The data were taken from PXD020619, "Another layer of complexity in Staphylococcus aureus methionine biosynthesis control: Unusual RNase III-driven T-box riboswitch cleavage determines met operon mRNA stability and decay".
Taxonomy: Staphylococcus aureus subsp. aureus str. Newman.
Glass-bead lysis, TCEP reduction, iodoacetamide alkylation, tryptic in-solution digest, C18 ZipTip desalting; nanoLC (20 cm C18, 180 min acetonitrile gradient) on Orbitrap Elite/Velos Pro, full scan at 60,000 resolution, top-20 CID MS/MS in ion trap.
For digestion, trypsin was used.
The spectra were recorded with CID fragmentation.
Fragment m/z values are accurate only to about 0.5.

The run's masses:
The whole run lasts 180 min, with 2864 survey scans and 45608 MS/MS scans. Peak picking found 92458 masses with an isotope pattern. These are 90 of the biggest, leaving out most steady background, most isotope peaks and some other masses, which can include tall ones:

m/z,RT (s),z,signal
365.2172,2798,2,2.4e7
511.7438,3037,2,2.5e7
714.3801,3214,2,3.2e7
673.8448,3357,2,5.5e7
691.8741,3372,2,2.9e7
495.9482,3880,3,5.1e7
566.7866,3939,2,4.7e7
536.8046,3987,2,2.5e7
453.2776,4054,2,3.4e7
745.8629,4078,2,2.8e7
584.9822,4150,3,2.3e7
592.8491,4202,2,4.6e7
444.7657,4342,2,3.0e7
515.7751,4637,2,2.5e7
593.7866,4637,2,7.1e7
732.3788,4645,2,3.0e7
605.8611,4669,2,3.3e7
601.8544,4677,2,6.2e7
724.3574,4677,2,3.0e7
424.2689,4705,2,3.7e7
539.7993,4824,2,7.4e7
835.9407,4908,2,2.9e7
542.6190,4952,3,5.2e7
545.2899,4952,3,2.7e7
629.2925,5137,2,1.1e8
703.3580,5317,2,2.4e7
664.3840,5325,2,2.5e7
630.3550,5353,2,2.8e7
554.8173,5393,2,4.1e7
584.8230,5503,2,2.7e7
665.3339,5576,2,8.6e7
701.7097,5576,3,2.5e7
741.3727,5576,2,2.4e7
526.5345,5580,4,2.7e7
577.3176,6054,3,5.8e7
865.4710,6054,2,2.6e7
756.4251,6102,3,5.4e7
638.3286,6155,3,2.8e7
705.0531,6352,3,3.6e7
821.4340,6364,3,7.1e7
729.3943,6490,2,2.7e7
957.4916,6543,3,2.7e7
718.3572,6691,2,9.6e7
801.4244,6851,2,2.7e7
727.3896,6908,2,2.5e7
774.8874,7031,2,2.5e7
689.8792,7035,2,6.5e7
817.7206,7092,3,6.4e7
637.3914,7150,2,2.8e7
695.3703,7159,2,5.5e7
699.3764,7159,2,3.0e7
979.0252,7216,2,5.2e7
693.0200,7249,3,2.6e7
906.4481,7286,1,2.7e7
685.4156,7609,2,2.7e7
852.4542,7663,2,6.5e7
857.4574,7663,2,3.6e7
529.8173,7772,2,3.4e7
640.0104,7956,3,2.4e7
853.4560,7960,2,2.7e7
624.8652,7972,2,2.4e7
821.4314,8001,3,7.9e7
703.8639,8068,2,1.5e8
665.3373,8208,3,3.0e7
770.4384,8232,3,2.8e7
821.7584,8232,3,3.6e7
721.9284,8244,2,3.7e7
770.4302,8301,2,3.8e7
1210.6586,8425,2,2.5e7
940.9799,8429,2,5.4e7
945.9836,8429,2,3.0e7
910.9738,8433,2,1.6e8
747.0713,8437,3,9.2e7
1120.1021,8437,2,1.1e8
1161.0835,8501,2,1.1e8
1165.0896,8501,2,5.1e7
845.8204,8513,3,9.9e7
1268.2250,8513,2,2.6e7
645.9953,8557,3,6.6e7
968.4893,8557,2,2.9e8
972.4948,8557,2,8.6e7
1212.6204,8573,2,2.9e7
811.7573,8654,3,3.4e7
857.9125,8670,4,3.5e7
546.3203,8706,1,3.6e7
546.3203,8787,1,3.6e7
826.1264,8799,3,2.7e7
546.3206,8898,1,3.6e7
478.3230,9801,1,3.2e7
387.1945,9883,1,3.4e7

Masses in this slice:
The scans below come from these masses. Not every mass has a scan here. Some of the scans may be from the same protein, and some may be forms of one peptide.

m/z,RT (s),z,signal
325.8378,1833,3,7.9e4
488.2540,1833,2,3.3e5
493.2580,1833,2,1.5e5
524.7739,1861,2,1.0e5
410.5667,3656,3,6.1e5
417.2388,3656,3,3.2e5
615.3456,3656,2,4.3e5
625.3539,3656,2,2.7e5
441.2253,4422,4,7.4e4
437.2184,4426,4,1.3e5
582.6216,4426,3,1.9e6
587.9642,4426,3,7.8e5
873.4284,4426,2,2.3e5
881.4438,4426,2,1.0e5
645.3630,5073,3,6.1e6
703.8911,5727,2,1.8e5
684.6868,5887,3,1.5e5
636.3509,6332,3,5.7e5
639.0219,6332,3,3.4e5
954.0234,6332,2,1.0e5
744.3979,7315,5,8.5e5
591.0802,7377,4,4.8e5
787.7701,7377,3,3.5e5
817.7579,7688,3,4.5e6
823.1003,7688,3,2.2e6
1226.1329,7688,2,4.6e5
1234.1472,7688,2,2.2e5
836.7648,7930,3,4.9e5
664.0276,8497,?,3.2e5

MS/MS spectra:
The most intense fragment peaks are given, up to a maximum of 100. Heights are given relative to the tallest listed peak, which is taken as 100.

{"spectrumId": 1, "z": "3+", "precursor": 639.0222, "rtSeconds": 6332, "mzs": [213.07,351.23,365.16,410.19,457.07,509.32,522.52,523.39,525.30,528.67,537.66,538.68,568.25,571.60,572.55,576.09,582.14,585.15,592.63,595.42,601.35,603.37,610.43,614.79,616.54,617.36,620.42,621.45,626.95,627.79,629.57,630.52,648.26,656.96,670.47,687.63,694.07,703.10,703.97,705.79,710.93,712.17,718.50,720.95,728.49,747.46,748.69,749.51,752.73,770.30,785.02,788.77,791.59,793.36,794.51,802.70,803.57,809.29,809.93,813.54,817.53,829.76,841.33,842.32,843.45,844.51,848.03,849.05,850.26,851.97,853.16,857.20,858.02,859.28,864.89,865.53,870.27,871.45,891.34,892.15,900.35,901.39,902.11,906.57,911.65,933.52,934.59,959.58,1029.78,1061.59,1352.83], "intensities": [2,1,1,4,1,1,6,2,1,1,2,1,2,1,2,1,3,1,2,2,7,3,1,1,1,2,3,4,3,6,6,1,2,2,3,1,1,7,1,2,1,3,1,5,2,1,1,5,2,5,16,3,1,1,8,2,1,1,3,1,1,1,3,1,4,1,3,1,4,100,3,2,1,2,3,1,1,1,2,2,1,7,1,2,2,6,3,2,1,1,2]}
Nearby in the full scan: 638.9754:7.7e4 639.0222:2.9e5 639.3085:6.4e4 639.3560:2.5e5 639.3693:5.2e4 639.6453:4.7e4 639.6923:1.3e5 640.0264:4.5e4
What each peak is: y12^2+ (720.95); y13^2+ +F (794.51); y14^2+ +D (851.97); y15^2+ +V (901.39); b2 +LV (213.07); b5 +DFQ (603.37); b7 +QQ (859.28); y13-H2O^2+ (785.02); b7-H2O (841.33); b7-H2O 13C (842.32)
Peptide call: LVDFQQQIVDHIQPVK[Label:13C(6)15N(2)]
Certainty: 99%
Other contenders: none close
Protein: Polyribonucleotide nucleotidyltransferase (pnp, A6QGH3)

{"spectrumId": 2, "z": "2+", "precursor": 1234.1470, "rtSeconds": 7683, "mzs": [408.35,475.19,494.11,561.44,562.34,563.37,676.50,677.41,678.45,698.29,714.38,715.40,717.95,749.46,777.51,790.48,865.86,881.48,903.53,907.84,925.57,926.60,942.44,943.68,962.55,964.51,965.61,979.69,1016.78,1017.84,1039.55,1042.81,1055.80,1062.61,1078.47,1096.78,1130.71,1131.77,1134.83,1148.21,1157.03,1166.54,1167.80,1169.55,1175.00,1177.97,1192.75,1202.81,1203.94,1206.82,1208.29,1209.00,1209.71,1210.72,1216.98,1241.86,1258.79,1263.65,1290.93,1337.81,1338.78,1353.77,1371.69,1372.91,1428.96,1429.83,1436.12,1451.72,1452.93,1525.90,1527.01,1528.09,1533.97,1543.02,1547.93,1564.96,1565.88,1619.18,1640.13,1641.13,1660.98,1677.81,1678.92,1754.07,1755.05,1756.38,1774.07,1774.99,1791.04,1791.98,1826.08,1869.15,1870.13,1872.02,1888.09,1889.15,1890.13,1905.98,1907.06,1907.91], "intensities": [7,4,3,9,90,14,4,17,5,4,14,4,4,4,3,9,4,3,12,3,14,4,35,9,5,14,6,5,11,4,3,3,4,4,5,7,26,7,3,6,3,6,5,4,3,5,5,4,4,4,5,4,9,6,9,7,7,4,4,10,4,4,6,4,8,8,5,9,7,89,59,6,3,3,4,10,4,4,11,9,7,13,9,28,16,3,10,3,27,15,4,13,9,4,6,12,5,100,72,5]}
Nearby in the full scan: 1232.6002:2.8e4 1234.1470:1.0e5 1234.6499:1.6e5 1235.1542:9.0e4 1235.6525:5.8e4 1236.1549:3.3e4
What each peak is: y4 (562.34); y5 +D (677.41); y6 +L (790.48); y7 +L (903.53); y9 +NL (1130.71); y10 +Q (1258.79); y12 +GL (1428.96); y13 +P (1525.90); y14 +N (1640.13); y15 +N (1754.07); y16 +D (1869.15); b6 (714.38); b8 +NN (942.44); b9 +P (1039.55); b10 +G (1096.78); b11 +L (1209.71); b12 +Q (1337.81); b13 +N (1451.72); b14 +L (1564.96); b15 +L (1677.81); b16 +L (1791.04); b17 +D (1905.98); y11-H2O (1353.77); b8-NH3 (925.57); b10-H2O (1078.47); b11-NH3 (1192.75); b14-NH3 (1547.93); b15-NH3 (1660.98); b16-NH3 (1774.07); b17-H2O (1888.09); b17-NH3 (1889.15); a4 (408.35); y8 or y17^2+ (1016.78); y4 13C (563.37); y5 13C (678.45); b6 13C (715.40); b8-NH3 13C (926.60); y9 13C (1131.77); b11 13C (1210.72); b12 13C (1338.78); y12 13C (1429.83); y13 13C (1527.01); b14 13C (1565.88); y14 13C (1641.13); b15 13C (1678.92); y15 13C (1755.05); b16-NH3 13C (1774.99); b16 13C (1791.98); y16 13C (1870.13); b17-NH3 13C (1890.13); b17 13C (1907.06)
Peptide call: IK[Label:13C(6)15N(2)]DAYDNNPGLQNLLLDPYFK[Label:13C(6)15N(2)]
Certainty: 99%
Other contenders: none close
Protein: 6-phosphogluconate dehydrogenase, decarboxylating (gnd, P63334)

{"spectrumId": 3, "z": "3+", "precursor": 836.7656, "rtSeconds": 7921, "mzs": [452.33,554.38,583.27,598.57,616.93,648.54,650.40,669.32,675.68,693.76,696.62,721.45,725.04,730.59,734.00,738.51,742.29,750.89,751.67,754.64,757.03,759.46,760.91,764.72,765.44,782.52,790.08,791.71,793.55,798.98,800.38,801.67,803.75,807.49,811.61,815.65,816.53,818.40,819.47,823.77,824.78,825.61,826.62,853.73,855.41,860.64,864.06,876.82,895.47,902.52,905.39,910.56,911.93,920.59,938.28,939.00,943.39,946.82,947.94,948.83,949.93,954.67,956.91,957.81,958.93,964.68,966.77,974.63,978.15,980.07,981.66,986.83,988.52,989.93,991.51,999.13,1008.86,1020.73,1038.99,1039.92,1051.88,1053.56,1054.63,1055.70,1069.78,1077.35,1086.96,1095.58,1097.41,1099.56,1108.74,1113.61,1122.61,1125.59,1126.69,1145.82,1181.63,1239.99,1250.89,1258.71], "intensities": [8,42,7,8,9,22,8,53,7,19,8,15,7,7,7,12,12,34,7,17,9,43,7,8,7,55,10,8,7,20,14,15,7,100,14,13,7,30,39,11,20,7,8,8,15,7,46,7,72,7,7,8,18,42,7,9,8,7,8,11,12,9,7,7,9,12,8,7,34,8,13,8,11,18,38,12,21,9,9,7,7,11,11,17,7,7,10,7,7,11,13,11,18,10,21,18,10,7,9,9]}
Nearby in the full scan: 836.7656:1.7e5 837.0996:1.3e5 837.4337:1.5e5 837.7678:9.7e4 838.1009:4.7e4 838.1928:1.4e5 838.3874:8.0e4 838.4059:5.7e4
What each peak is: y4 (554.38); y5 +D (669.32); y6 +L (782.52); y7 +L (895.47); y9 +NL (1122.61); y10 +Q (1250.89); y13^2+ +PGL (759.46); b5 (648.54); b8 +DNN (991.51); b11 +PGL (1258.71); b13^2+ +QN (750.89); b14^2+ +L (807.49); b15^2+ +L (864.06); b16^2+ +L (920.59); b17^2+ +D (978.15); b20^2+ +PYF (1181.63); y6-NH3 (765.44)
Peptide call: [Carbamidomethyl]-IKDAYDNNPGLQNLLLDPYFK
Certainty: 50%
Other contenders: IK[Carbamidomethyl]DAYDNNPGLQNLLLDPYFK, probability 5%
Protein: 6-phosphogluconate dehydrogenase, decarboxylating (gnd, P63334), if the peptide is right

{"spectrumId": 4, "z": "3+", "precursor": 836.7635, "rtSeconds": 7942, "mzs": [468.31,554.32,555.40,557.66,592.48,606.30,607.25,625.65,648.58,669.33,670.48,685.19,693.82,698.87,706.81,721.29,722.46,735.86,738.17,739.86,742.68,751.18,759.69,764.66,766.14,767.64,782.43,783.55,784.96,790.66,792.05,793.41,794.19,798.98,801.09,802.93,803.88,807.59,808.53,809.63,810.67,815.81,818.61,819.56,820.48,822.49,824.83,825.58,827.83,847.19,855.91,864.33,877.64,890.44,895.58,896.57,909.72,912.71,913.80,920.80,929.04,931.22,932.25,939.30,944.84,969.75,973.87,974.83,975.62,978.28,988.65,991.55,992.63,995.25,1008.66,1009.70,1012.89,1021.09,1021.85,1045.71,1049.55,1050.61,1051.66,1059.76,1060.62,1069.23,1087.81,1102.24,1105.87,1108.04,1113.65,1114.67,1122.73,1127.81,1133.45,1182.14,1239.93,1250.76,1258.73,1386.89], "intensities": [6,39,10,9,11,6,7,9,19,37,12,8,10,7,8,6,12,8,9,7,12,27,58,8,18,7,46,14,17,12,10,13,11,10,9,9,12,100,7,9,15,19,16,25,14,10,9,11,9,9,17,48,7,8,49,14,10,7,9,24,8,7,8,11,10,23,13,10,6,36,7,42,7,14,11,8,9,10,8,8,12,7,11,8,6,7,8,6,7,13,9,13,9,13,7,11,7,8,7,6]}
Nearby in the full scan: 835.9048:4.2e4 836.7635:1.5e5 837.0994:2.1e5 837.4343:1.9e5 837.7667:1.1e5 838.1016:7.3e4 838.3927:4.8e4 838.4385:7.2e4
What each peak is: y4 (554.32); y5 +D (669.33); y6 +L (782.43); y7 +L (895.58); y8 +L (1008.66); y9 +N (1122.73); y10 +Q (1250.76); y13^2+ +PGL (759.69); y16^2+ +DNN (931.22); y17^2+ +Y (1012.89); b8 (991.55); b11 +PGL (1258.73); b12^2+ +Q (693.82); b14^2+ +NL (807.59); b15^2+ +L (864.33); b16^2+ +L (920.80); b17^2+ +D (978.28); b19^2+ +PY (1108.04); b4-NH3 (468.31); b13^2+ or y13-NH3^2+ (751.18); y4 13C (555.40); y5 13C (670.48); y6 13C (783.55); y7 13C (896.57); b8 13C (992.63); y8 13C (1009.70)
Peptide call: [Carbamidomethyl]-IKDAYDNNPGLQNLLLDPYFK
Certainty: 60%
Other contenders: none close
Protein: 6-phosphogluconate dehydrogenase, decarboxylating (gnd, P63334), if the peptide is right

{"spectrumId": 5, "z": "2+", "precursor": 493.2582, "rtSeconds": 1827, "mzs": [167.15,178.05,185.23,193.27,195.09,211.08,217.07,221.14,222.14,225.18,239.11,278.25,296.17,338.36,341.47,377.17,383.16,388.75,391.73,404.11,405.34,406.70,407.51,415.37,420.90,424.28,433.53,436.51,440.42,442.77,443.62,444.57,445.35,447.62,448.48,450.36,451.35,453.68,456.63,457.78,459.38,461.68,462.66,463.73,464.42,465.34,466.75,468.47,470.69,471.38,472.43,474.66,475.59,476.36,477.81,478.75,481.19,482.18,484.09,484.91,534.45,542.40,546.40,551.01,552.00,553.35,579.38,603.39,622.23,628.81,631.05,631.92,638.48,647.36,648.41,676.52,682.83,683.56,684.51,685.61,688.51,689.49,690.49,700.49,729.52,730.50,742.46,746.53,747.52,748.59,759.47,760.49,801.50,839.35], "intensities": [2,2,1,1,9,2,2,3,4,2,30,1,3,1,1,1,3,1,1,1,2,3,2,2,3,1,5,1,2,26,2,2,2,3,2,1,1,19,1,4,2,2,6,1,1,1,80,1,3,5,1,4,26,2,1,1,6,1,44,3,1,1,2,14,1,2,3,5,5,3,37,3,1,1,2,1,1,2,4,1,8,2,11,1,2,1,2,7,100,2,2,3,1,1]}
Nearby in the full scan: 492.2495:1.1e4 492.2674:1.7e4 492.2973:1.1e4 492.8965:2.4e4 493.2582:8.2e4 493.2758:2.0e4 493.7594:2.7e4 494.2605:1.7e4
What each peak is: y3 +FTR[Label:13C(6)15N(4)] (433.53); y5 +GL (603.39); y6 +S (690.49); y7 +G (747.52); y8^2+ +H (442.77); b2 +TH (239.11); b3 +G (296.17); b4 +S (383.16); b6 +GL (553.35); y1-H2O (167.15); y7-H2O (729.52); b2-H2O (221.14); precursor-H2O^2+ (484.09); y7-H2O 13C (730.50); y7 13C (748.59)
Peptide call: THGSGLFTR[Label:13C(6)15N(4)]
Certainty: 99%
Other contenders: none close
Protein: Polyribonucleotide nucleotidyltransferase (pnp, A6QGH3)

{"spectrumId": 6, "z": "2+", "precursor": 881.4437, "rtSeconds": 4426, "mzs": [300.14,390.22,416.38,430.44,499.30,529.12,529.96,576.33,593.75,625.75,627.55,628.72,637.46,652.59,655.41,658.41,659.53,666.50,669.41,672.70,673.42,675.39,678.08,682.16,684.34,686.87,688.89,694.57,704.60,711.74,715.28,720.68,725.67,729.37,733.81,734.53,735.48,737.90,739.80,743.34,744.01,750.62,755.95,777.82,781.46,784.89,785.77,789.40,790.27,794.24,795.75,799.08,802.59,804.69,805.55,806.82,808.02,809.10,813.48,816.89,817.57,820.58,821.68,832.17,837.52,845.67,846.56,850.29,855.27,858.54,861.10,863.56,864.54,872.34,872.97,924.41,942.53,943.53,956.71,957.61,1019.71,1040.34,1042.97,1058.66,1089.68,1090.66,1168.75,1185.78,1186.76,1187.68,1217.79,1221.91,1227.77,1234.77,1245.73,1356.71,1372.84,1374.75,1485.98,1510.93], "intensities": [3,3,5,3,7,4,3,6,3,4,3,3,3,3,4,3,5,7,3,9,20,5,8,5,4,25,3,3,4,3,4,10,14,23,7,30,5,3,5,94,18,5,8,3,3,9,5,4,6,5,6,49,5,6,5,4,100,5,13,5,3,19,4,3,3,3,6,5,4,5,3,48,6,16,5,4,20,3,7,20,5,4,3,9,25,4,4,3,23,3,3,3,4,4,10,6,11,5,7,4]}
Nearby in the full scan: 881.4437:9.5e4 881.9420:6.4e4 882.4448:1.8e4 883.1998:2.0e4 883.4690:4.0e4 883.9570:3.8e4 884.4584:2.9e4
What each peak is: y3 +IEE (390.22); y4 +W (576.33); y7 +HTQ (942.53); y8 +F (1089.68); y10 +GV (1245.73); y11 +E (1374.75); y12 +K[Label:13C(6)15N(2)] (1510.93); y12^2+ (755.95); y13^2+ +D (813.48); b6 (673.42); b7 +F (820.58); b8 +H (957.61); b9 +T (1058.66); b10 +Q (1186.76); b11 +W (1372.84); b11^2+ (686.87); b12 +I (1485.98); b12^2+ (743.34); b13^2+ +E (808.02); y10-H2O (1227.77); y11-H2O (1356.71); b4-H2O (499.30); b6-H2O (655.41); b7-H2O (802.59); b10-H2O (1168.75); b11-H2O^2+ (678.08); b12-H2O^2+ (734.53); b13-H2O^2+ (799.08); precursor-H2O^2+ (872.34); b7 13C (821.68); y7 13C (943.53); y8 13C (1090.66); b10 13C (1187.68)
Peptide call: K[Label:13C(6)15N(2)]DK[Label:13C(6)15N(2)]EGVFHTQWIEE
Certainty: 99%
Other contenders: none close
Protein: 6-phosphogluconate dehydrogenase, decarboxylating (gnd, P63334)

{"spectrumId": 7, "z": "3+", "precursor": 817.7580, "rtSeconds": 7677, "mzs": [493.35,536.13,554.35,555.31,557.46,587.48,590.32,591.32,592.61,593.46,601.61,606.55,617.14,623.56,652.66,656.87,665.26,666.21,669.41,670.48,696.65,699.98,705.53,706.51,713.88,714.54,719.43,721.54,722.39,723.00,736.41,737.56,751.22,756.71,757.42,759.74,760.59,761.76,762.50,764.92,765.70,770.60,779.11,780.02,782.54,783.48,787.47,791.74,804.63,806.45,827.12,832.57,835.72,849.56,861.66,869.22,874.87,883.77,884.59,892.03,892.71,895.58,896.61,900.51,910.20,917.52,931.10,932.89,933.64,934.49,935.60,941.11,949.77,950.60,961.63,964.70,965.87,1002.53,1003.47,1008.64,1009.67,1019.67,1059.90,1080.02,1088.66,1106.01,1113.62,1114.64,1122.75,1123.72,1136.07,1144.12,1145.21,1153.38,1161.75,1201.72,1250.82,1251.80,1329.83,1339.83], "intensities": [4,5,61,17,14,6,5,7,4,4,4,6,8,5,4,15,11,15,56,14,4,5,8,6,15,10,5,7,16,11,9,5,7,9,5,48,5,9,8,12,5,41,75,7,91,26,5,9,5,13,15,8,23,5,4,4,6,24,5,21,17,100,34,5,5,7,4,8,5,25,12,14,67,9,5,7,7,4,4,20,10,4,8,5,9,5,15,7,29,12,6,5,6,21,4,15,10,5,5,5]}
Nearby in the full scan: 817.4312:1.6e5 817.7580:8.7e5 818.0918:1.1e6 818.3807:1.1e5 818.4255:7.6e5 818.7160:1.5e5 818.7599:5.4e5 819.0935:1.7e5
What each peak is: y4 (554.35); y5 +D (669.41); y6 +L (782.54); y7 +L (895.58); y8 +L (1008.64); y9 +N (1122.75); y10 +Q (1250.82); y13^2+ +PGL (759.74); y16^2+ +DNN (931.10); b5 (591.32); b8 +DNN (934.49); b10 +PG (1088.66); b11 +L (1201.72); b12 +Q (1329.83); b12^2+ (665.26); b13^2+ +N (722.39); b14^2+ +L (779.11); b15^2+ +L (835.72); b16^2+ +L (892.03); b17^2+ +D (949.77); b20^2+ +PYF (1153.38); b8-NH3 (917.52); y4 13C (555.31); y5 13C (670.48); y6 13C (783.48); y7 13C (896.61); b8 13C (935.60); y8 13C (1009.67); y9 13C (1123.72); y10 13C (1251.80)
Peptide call: IKDAYDNNPGLQNLLLDPYFK
Certainty: 99%
Other contenders: none close
Protein: 6-phosphogluconate dehydrogenase, decarboxylating (gnd, P63334)

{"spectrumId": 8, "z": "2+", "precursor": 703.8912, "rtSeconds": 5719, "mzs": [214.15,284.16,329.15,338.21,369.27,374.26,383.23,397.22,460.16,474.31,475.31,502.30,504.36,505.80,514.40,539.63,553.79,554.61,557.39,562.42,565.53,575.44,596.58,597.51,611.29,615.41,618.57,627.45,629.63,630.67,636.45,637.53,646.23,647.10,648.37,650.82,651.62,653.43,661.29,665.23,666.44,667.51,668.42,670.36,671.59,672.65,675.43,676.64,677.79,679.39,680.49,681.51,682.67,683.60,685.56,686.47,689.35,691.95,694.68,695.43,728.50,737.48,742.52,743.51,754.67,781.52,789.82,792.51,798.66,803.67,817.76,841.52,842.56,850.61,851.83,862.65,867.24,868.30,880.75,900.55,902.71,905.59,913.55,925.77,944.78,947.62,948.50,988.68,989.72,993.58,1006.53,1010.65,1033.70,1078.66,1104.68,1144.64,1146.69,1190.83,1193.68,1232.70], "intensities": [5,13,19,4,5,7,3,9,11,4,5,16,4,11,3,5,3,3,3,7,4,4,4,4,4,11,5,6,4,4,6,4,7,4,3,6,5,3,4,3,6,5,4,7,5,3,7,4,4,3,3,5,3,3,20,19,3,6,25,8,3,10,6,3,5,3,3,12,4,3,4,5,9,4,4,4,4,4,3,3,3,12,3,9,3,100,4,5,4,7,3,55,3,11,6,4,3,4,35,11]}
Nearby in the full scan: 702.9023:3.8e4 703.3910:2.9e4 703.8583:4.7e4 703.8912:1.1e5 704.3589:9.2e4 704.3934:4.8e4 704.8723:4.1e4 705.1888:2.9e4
What each peak is: y3 +AQR (374.26); y4 +Q (502.30); y5 +I (615.41); y6 +L (728.50); y7 +N (842.56); y8 +A (913.55); y9 +P (1010.65); y9^2+ (505.80); b3 +[Delta:H(2)C(2)]-AAD (284.16); b4 +L (397.22); b7 +PAN (679.39); b8 +L (792.51); b9 +I (905.59); b10 +Q (1033.70); b11 +A (1104.68); b12 +Q (1232.70); y9-NH3 (993.58); b7-H2O (661.29); a4 (369.27)
Peptide call: [Delta:H(2)C(2)]-AADLPANLIQAQR
Certainty: 85%
Other contenders: none close
Protein: 6-phosphogluconate dehydrogenase, decarboxylating (gnd, P63334)

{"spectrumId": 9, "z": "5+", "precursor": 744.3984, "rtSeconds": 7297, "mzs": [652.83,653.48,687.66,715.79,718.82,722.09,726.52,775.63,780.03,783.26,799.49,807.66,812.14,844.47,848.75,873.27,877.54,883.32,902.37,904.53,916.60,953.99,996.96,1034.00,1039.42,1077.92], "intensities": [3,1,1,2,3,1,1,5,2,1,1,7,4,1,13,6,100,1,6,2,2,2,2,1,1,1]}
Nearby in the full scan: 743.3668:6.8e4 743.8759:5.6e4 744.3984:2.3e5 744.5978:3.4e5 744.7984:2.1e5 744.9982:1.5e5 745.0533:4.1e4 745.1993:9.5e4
What each peak is: y11^2+ (652.83); y15-H2O^2+ (902.37); y22-H2O^3+ or y22-NH3^3+ (877.54)
Peptide call: LVDFQQQIVDHIQPVK[Label:13C(6)15N(2)]QEFIPAER[Label:13C(6)15N(4)]DEALVER[Label:13C(6)15N(4)]
Certainty: 85%
Other contenders: none close
Protein: Polyribonucleotide nucleotidyltransferase (pnp, A6QGH3)

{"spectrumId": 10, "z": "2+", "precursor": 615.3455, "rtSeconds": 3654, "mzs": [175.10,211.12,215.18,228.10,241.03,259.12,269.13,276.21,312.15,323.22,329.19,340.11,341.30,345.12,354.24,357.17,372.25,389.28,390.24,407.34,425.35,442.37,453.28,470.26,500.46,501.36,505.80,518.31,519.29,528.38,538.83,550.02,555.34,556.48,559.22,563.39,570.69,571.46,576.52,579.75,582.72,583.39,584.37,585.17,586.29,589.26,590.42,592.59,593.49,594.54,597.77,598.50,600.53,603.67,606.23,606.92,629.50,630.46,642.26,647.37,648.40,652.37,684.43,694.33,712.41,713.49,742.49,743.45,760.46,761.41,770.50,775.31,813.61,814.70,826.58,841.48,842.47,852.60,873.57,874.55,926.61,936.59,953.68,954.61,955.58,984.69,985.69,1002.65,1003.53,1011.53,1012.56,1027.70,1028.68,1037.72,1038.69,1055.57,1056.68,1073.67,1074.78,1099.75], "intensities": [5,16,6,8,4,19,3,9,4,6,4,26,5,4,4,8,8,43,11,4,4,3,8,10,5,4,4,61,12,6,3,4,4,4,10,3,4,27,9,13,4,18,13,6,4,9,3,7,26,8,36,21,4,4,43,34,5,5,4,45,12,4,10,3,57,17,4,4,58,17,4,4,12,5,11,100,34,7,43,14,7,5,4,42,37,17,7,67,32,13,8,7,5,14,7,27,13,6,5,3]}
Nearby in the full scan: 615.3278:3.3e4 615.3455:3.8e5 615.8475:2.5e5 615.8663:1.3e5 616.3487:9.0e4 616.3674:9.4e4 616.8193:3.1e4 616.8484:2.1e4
What each peak is: y1 +R (175.10); y2 +T (276.21); y3 +I (389.28); y4 +E (518.31); y5 +E (647.37); y6 +I (760.46); y7 +I (873.57); y8 +E (1002.65); b2 +AR (228.10); b3 +E (357.17); b4 +I (470.26); b5 +I (583.39); b6 +E (712.41); b7 +E (841.48); b8 +I (954.61); b9 +T (1055.57); y2-NH3 (259.12); y6-H2O (742.49); b2-NH3 (211.12); b3-NH3 (340.11); b4-NH3 (453.28); b6-H2O (694.33); b8-H2O (936.59); a3 (329.19); a4 (442.37); a5 (555.34); a6 (684.43); precursor-H2O^2+ (606.23); y3 13C (390.24); y4 13C (519.29); y5 13C (648.40); b6 13C (713.49); y6 13C (761.41); b7 13C (842.47); y7 13C (874.55); y8 13C (1003.53); b9 13C (1056.68)
Peptide call: AREIIEEITR
Certainty: 99%
Other contenders: none close
Protein: Polyribonucleotide nucleotidyltransferase (pnp, A6QGH3)

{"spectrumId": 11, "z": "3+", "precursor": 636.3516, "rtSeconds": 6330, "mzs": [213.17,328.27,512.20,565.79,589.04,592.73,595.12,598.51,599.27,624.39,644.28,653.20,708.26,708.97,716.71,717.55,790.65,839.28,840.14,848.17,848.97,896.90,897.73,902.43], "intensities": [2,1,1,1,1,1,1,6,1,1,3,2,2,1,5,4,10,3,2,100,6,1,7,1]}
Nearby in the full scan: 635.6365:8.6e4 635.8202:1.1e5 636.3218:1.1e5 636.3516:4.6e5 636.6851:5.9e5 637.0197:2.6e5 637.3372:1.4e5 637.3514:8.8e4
Against scan 1, the neutral mass is about 8.01 Da lighter. Moved by the same mass, divided by the ion's charge: that scan's y12^2+ to 716.71, y13^2+ to 790.65, y14^2+ to 848.17, y15^2+ to 897.73.
What each peak is: y12^2+ (716.71); y13^2+ +F (790.65); y14^2+ +D (848.17); y15^2+ +V (897.73)
Peptide call: LVDFQQQIVDHIQPVK
Certainty: 90%
Other contenders: none close
Protein: Polyribonucleotide nucleotidyltransferase (pnp, A6QGH3)

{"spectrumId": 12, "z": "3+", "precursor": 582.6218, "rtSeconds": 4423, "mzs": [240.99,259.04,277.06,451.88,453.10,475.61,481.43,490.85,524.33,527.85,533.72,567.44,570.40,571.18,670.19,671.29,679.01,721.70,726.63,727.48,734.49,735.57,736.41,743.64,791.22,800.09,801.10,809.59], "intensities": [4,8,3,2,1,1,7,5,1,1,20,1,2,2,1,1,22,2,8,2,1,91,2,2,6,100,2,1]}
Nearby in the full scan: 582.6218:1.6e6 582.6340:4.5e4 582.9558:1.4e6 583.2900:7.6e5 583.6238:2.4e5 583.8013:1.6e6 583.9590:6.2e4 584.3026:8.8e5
What each peak is: y2 +EE (277.06); b12^2+ (735.57); b12^3+ (490.85); b13^2+ +E (800.09); b13^3+ (533.72); y2-H2O (259.04); b12-H2O^2+ (726.63); b11^2+ or y11-H2O^2+ (679.01)
Peptide call: KDKEGVFHTQWIEE
Certainty: 90%
Other contenders: none close
Protein: 6-phosphogluconate dehydrogenase, decarboxylating (gnd, P63334)

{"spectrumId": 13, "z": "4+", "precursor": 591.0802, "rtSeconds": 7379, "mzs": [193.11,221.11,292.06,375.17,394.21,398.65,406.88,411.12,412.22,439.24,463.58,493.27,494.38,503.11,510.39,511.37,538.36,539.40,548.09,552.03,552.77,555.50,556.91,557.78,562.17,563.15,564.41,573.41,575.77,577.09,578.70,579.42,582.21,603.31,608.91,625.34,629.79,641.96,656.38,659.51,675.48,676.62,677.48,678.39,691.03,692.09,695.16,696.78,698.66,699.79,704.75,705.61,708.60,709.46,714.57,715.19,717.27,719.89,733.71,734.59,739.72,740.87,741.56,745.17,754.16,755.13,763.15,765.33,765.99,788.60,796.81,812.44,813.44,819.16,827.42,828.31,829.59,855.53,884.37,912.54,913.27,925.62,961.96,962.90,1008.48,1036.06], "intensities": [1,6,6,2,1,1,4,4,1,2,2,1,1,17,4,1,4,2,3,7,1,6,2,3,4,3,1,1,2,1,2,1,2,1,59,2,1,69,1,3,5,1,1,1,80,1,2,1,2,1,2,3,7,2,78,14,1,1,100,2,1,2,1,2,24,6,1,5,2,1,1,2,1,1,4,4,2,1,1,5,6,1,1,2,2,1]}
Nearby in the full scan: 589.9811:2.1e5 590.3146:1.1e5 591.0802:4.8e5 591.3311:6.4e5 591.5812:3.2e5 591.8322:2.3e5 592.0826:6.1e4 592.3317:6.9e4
What each peak is: y6 (675.48); y7 +H (812.44); y7^2+ (406.88); y10^2+ +ALL (555.50); y13^2+ +GKD (705.61); y14^2+ +P (754.16); y14^3+ (503.11); y17^2+ +GLF (912.54); y17^3+ (608.91); y18^3+ +V (641.96); y19^3+ +F (691.03); y20^3+ +A (714.57); y21^3+ +G (733.71); b2 +YG (221.11); b3 +A (292.06); b4 +F (439.24); b5 +V (538.36); b5 13C (539.40); y6 13C (676.62); y7 13C (813.44)
Peptide call: YGAFVGLFPGKDALLHISQISK
Certainty: 99%
Other contenders: none close
Protein: Polyribonucleotide nucleotidyltransferase (pnp, A6QGH3)

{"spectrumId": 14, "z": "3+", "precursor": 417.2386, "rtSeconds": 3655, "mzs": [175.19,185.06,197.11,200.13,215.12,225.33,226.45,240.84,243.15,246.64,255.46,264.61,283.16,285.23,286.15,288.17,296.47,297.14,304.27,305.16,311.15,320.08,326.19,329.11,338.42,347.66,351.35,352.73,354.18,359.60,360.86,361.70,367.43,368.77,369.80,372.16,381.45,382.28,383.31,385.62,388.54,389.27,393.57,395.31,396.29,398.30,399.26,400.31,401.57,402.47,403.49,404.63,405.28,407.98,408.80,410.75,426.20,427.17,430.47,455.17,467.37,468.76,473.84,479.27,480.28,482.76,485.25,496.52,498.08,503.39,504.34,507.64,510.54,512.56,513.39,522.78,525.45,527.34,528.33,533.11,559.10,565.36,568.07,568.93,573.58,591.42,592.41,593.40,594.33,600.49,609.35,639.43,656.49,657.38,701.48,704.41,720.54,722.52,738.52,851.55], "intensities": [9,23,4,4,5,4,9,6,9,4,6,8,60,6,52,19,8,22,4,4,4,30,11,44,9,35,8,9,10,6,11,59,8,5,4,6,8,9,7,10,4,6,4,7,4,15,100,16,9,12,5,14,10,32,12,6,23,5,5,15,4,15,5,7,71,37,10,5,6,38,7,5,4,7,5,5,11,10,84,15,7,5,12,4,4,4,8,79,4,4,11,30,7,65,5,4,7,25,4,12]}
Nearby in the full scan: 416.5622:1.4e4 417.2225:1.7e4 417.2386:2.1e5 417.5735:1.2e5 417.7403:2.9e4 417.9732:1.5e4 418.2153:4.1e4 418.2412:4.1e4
What each peak is: y1 +R[Label:13C(6)15N(4)] (185.06); y2 +T (286.15); y3 +I (399.26); y4 +E (528.33); y5 +E (657.38); y5^2+ (329.11); y6^2+ +I (385.62); b4 (480.28); b5 +I (593.40); b5^2+ (297.14); b6 +E (722.52); b6^2+ (361.70); b7 +E (851.55); b7^2+ (426.20); b8^2+ +I (482.76); y3-NH3 (382.28); b5-H2O^2+ (288.17); b6-H2O^2+ (352.73); y3 13C (400.31); b5 13C (594.33)
Peptide call: AR[Label:13C(6)15N(4)]EIIEEITR[Label:13C(6)15N(4)]
Certainty: 99%
Other contenders: none close
Protein: Polyribonucleotide nucleotidyltransferase (pnp, A6QGH3)

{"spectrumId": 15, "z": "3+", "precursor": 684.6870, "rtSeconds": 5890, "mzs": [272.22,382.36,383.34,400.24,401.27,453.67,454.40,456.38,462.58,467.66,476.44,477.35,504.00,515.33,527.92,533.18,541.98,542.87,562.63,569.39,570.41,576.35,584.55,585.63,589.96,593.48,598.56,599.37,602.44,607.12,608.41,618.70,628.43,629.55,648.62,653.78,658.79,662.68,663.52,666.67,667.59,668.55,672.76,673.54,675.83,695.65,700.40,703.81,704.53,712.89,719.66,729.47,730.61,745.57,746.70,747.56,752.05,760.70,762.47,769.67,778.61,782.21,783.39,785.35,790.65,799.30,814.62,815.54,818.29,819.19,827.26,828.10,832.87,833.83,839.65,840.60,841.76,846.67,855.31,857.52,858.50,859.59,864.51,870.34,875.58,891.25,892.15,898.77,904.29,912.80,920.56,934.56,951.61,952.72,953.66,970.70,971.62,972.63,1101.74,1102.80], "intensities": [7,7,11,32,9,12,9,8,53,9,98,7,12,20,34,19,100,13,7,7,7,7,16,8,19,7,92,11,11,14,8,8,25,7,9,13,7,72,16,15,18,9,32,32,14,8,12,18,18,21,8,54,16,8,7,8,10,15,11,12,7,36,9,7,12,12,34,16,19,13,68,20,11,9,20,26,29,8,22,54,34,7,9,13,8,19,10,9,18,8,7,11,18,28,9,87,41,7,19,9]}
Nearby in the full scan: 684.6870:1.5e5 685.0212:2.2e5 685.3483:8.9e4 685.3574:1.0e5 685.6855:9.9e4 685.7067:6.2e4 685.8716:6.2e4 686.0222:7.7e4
What each peak is: y2 +PR (272.22); y3 +Q (400.24); y4 +D (515.33); y5 +I (628.43); y6 +T (729.47); y7 +Q (857.52); y8 +L (970.70); b4 (456.38); b5 +I (569.39); b6 +M (700.40); b7 +N (814.62); b8 +H (951.61); b8^2+ (476.44); b9^2+ +M (541.98); b10^2+ +L (598.56); b11^2+ +Q (662.68); b12^2+ +T (712.89); b13^2+ +I (769.67); b14^2+ +D (827.26); b15^2+ +Q (891.25); y3-H2O (382.36); y3 13C (401.27); y5 13C (629.55); y6 13C (730.61); b7 13C (815.54); y7 13C (858.50); y8 13C (971.62)
Peptide call: GRLEIMNHMLQTIDQPR
Certainty: 99%
Other contenders: none close
Protein: Polyribonucleotide nucleotidyltransferase (pnp, A6QGH3)

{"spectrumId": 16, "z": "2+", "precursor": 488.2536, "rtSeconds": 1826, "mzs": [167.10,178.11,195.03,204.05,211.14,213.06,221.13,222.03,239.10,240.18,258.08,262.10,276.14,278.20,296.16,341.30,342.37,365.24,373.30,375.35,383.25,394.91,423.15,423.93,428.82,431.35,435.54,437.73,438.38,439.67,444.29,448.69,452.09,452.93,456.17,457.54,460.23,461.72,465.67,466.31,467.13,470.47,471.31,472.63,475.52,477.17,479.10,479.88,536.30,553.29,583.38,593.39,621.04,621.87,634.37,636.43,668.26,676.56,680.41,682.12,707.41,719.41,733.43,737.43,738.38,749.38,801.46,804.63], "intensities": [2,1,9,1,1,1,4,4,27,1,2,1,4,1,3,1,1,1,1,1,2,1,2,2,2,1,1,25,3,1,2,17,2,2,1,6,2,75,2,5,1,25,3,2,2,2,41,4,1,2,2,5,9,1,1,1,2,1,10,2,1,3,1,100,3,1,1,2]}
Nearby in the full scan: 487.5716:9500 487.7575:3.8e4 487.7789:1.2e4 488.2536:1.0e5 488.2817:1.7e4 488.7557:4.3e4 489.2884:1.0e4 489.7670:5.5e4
Against scan 5, the neutral mass is about 10.01 Da lighter. Shared peaks include scan 5's b2 and b3. Shifted by that mass, divided by the ion's charge: scan 5's y5 to 593.39, y6 to 680.41, y7 to 737.43, y8^2+ to 437.73.
What each peak is: y2 +TR (276.14); y5 +GLF (593.39); y6 +S (680.41); y7 +G (737.43); y8^2+ +H (437.73); b2 +TH (239.10); b3 +G (296.16); y7-H2O (719.41); b2-H2O (221.13); precursor-H2O^2+ (479.10); y7 13C (738.38)
Peptide call: THGSGLFTR
Certainty: 99%
Other contenders: none close
Protein: Polyribonucleotide nucleotidyltransferase (pnp, A6QGH3)

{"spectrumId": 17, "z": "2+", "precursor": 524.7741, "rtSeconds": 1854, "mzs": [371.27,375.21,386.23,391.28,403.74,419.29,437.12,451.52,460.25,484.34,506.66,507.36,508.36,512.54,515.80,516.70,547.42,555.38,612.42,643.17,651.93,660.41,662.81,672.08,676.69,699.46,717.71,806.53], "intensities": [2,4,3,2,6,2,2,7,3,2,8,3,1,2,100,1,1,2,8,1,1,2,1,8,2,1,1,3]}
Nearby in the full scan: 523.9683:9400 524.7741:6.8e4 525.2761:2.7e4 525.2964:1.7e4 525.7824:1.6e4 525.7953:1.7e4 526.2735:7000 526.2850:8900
What each peak is: y6 (612.42); y7^2+ +H (375.21); y8 +G (806.53); y8^2+ (403.74); y9^2+ +I (460.25); b4-H2O (419.29); precursor-H2O^2+ (515.80)
Peptide call: EIGHGALGER[Label:13C(6)15N(4)]
Certainty: 99%
Other contenders: none close
Protein: Polyribonucleotide nucleotidyltransferase (pnp, A6QGH3)

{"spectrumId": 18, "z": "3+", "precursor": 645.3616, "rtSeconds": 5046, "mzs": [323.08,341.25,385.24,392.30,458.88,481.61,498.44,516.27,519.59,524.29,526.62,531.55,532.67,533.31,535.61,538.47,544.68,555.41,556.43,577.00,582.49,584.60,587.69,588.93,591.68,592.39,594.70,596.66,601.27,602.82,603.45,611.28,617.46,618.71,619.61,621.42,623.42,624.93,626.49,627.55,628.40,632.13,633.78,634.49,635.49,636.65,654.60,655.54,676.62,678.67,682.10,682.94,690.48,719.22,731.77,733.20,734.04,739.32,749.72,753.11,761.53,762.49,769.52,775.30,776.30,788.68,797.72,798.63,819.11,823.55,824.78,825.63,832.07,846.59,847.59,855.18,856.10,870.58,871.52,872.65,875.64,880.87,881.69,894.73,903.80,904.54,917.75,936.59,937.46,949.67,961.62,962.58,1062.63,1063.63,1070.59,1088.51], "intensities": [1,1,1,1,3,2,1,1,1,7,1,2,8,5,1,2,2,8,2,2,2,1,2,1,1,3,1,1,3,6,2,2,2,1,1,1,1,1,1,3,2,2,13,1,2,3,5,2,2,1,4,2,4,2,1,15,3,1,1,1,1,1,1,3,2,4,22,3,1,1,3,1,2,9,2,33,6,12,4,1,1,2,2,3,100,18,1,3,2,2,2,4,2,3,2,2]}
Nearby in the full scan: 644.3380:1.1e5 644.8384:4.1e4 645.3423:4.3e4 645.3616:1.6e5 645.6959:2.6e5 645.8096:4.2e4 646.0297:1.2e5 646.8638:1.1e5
What each peak is: y5 (555.41); y6 +V (654.60); y8 +SE (870.58); y12^2+ (676.62); y13^2+ +I (733.20); y14^2+ +E (797.72); y15^2+ +D (855.18); y16^2+ +P (903.80); b12^2+ (690.48); b13^2+ +G (719.22); b15^2+ +IL (832.07); y5-NH3 (538.47); y5 13C (556.43); y6 13C (655.54); y8 13C (871.52)
Peptide call: KPDEIRPLDSEVGILPR
Certainty: 99%
Other contenders: none close
Protein: Polyribonucleotide nucleotidyltransferase (pnp, A6QGH3)

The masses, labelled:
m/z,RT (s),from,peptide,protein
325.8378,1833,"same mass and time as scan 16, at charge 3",THGSGLFTR,pnp
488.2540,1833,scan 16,THGSGLFTR,pnp
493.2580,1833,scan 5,THGSGLFTR[Label:13C(6)15N(4)],pnp
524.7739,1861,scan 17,EIGHGALGER[Label:13C(6)15N(4)],pnp
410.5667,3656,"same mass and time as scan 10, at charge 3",AREIIEEITR,pnp
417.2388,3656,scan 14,AR[Label:13C(6)15N(4)]EIIEEITR[Label:13C(6)15N(4)],pnp
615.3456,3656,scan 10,AREIIEEITR,pnp
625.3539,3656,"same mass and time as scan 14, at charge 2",AR[Label:13C(6)15N(4)]EIIEEITR[Label:13C(6)15N(4)],pnp
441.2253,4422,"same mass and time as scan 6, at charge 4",K[Label:13C(6)15N(2)]DK[Label:13C(6)15N(2)]EGVFHTQWIEE,gnd
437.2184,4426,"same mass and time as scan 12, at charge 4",KDKEGVFHTQWIEE,gnd
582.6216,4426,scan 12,KDKEGVFHTQWIEE,gnd
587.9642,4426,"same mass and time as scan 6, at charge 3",K[Label:13C(6)15N(2)]DK[Label:13C(6)15N(2)]EGVFHTQWIEE,gnd
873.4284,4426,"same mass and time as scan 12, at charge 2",KDKEGVFHTQWIEE,gnd
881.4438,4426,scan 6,K[Label:13C(6)15N(2)]DK[Label:13C(6)15N(2)]EGVFHTQWIEE,gnd
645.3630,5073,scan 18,KPDEIRPLDSEVGILPR,pnp
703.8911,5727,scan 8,[Delta:H(2)C(2)]-AADLPANLIQAQR,gnd
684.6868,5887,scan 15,GRLEIMNHMLQTIDQPR,pnp
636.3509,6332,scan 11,LVDFQQQIVDHIQPVK,pnp
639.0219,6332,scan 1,LVDFQQQIVDHIQPVK[Label:13C(6)15N(2)],pnp
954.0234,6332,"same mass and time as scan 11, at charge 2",LVDFQQQIVDHIQPVK,pnp
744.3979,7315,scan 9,LVDFQQQIVDHIQPVK[Label:13C(6)15N(2)]QEFIPAER[Label:13C(6)15N(4)]DEALVER[Label:13C(6)15N(4)],pnp
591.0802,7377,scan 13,YGAFVGLFPGKDALLHISQISK,pnp
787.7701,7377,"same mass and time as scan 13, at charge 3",YGAFVGLFPGKDALLHISQISK,pnp
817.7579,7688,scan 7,IKDAYDNNPGLQNLLLDPYFK,gnd
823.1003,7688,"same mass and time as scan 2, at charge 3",IK[Label:13C(6)15N(2)]DAYDNNPGLQNLLLDPYFK[Label:13C(6)15N(2)],gnd
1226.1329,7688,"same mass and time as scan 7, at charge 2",IKDAYDNNPGLQNLLLDPYFK,gnd
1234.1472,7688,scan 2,IK[Label:13C(6)15N(2)]DAYDNNPGLQNLLLDPYFK[Label:13C(6)15N(2)],gnd
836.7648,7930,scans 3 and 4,[Carbamidomethyl]-IKDAYDNNPGLQNLLLDPYFK (uncertain),"gnd, if the peptide is right"
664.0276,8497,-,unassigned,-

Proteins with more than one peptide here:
- Scans 1, 5, 9, 10, 11, 13, 14, 15, 16, 17 and 18: 8 peptides of Polyribonucleotide nucleotidyltransferase (pnp, A6QGH3). These scans cover residues 215-245, 324-349, 404-413, 533-549, 612-621 and 639-660 of its 698 residues.
- Scans 2, 6, 7, 8 and 12: 3 peptides of 6-phosphogluconate dehydrogenase, decarboxylating (gnd, P63334). These scans cover residues 373-393, 432-444 and 455-468 of its 468 residues. Scans 3 and 4 may belong here too.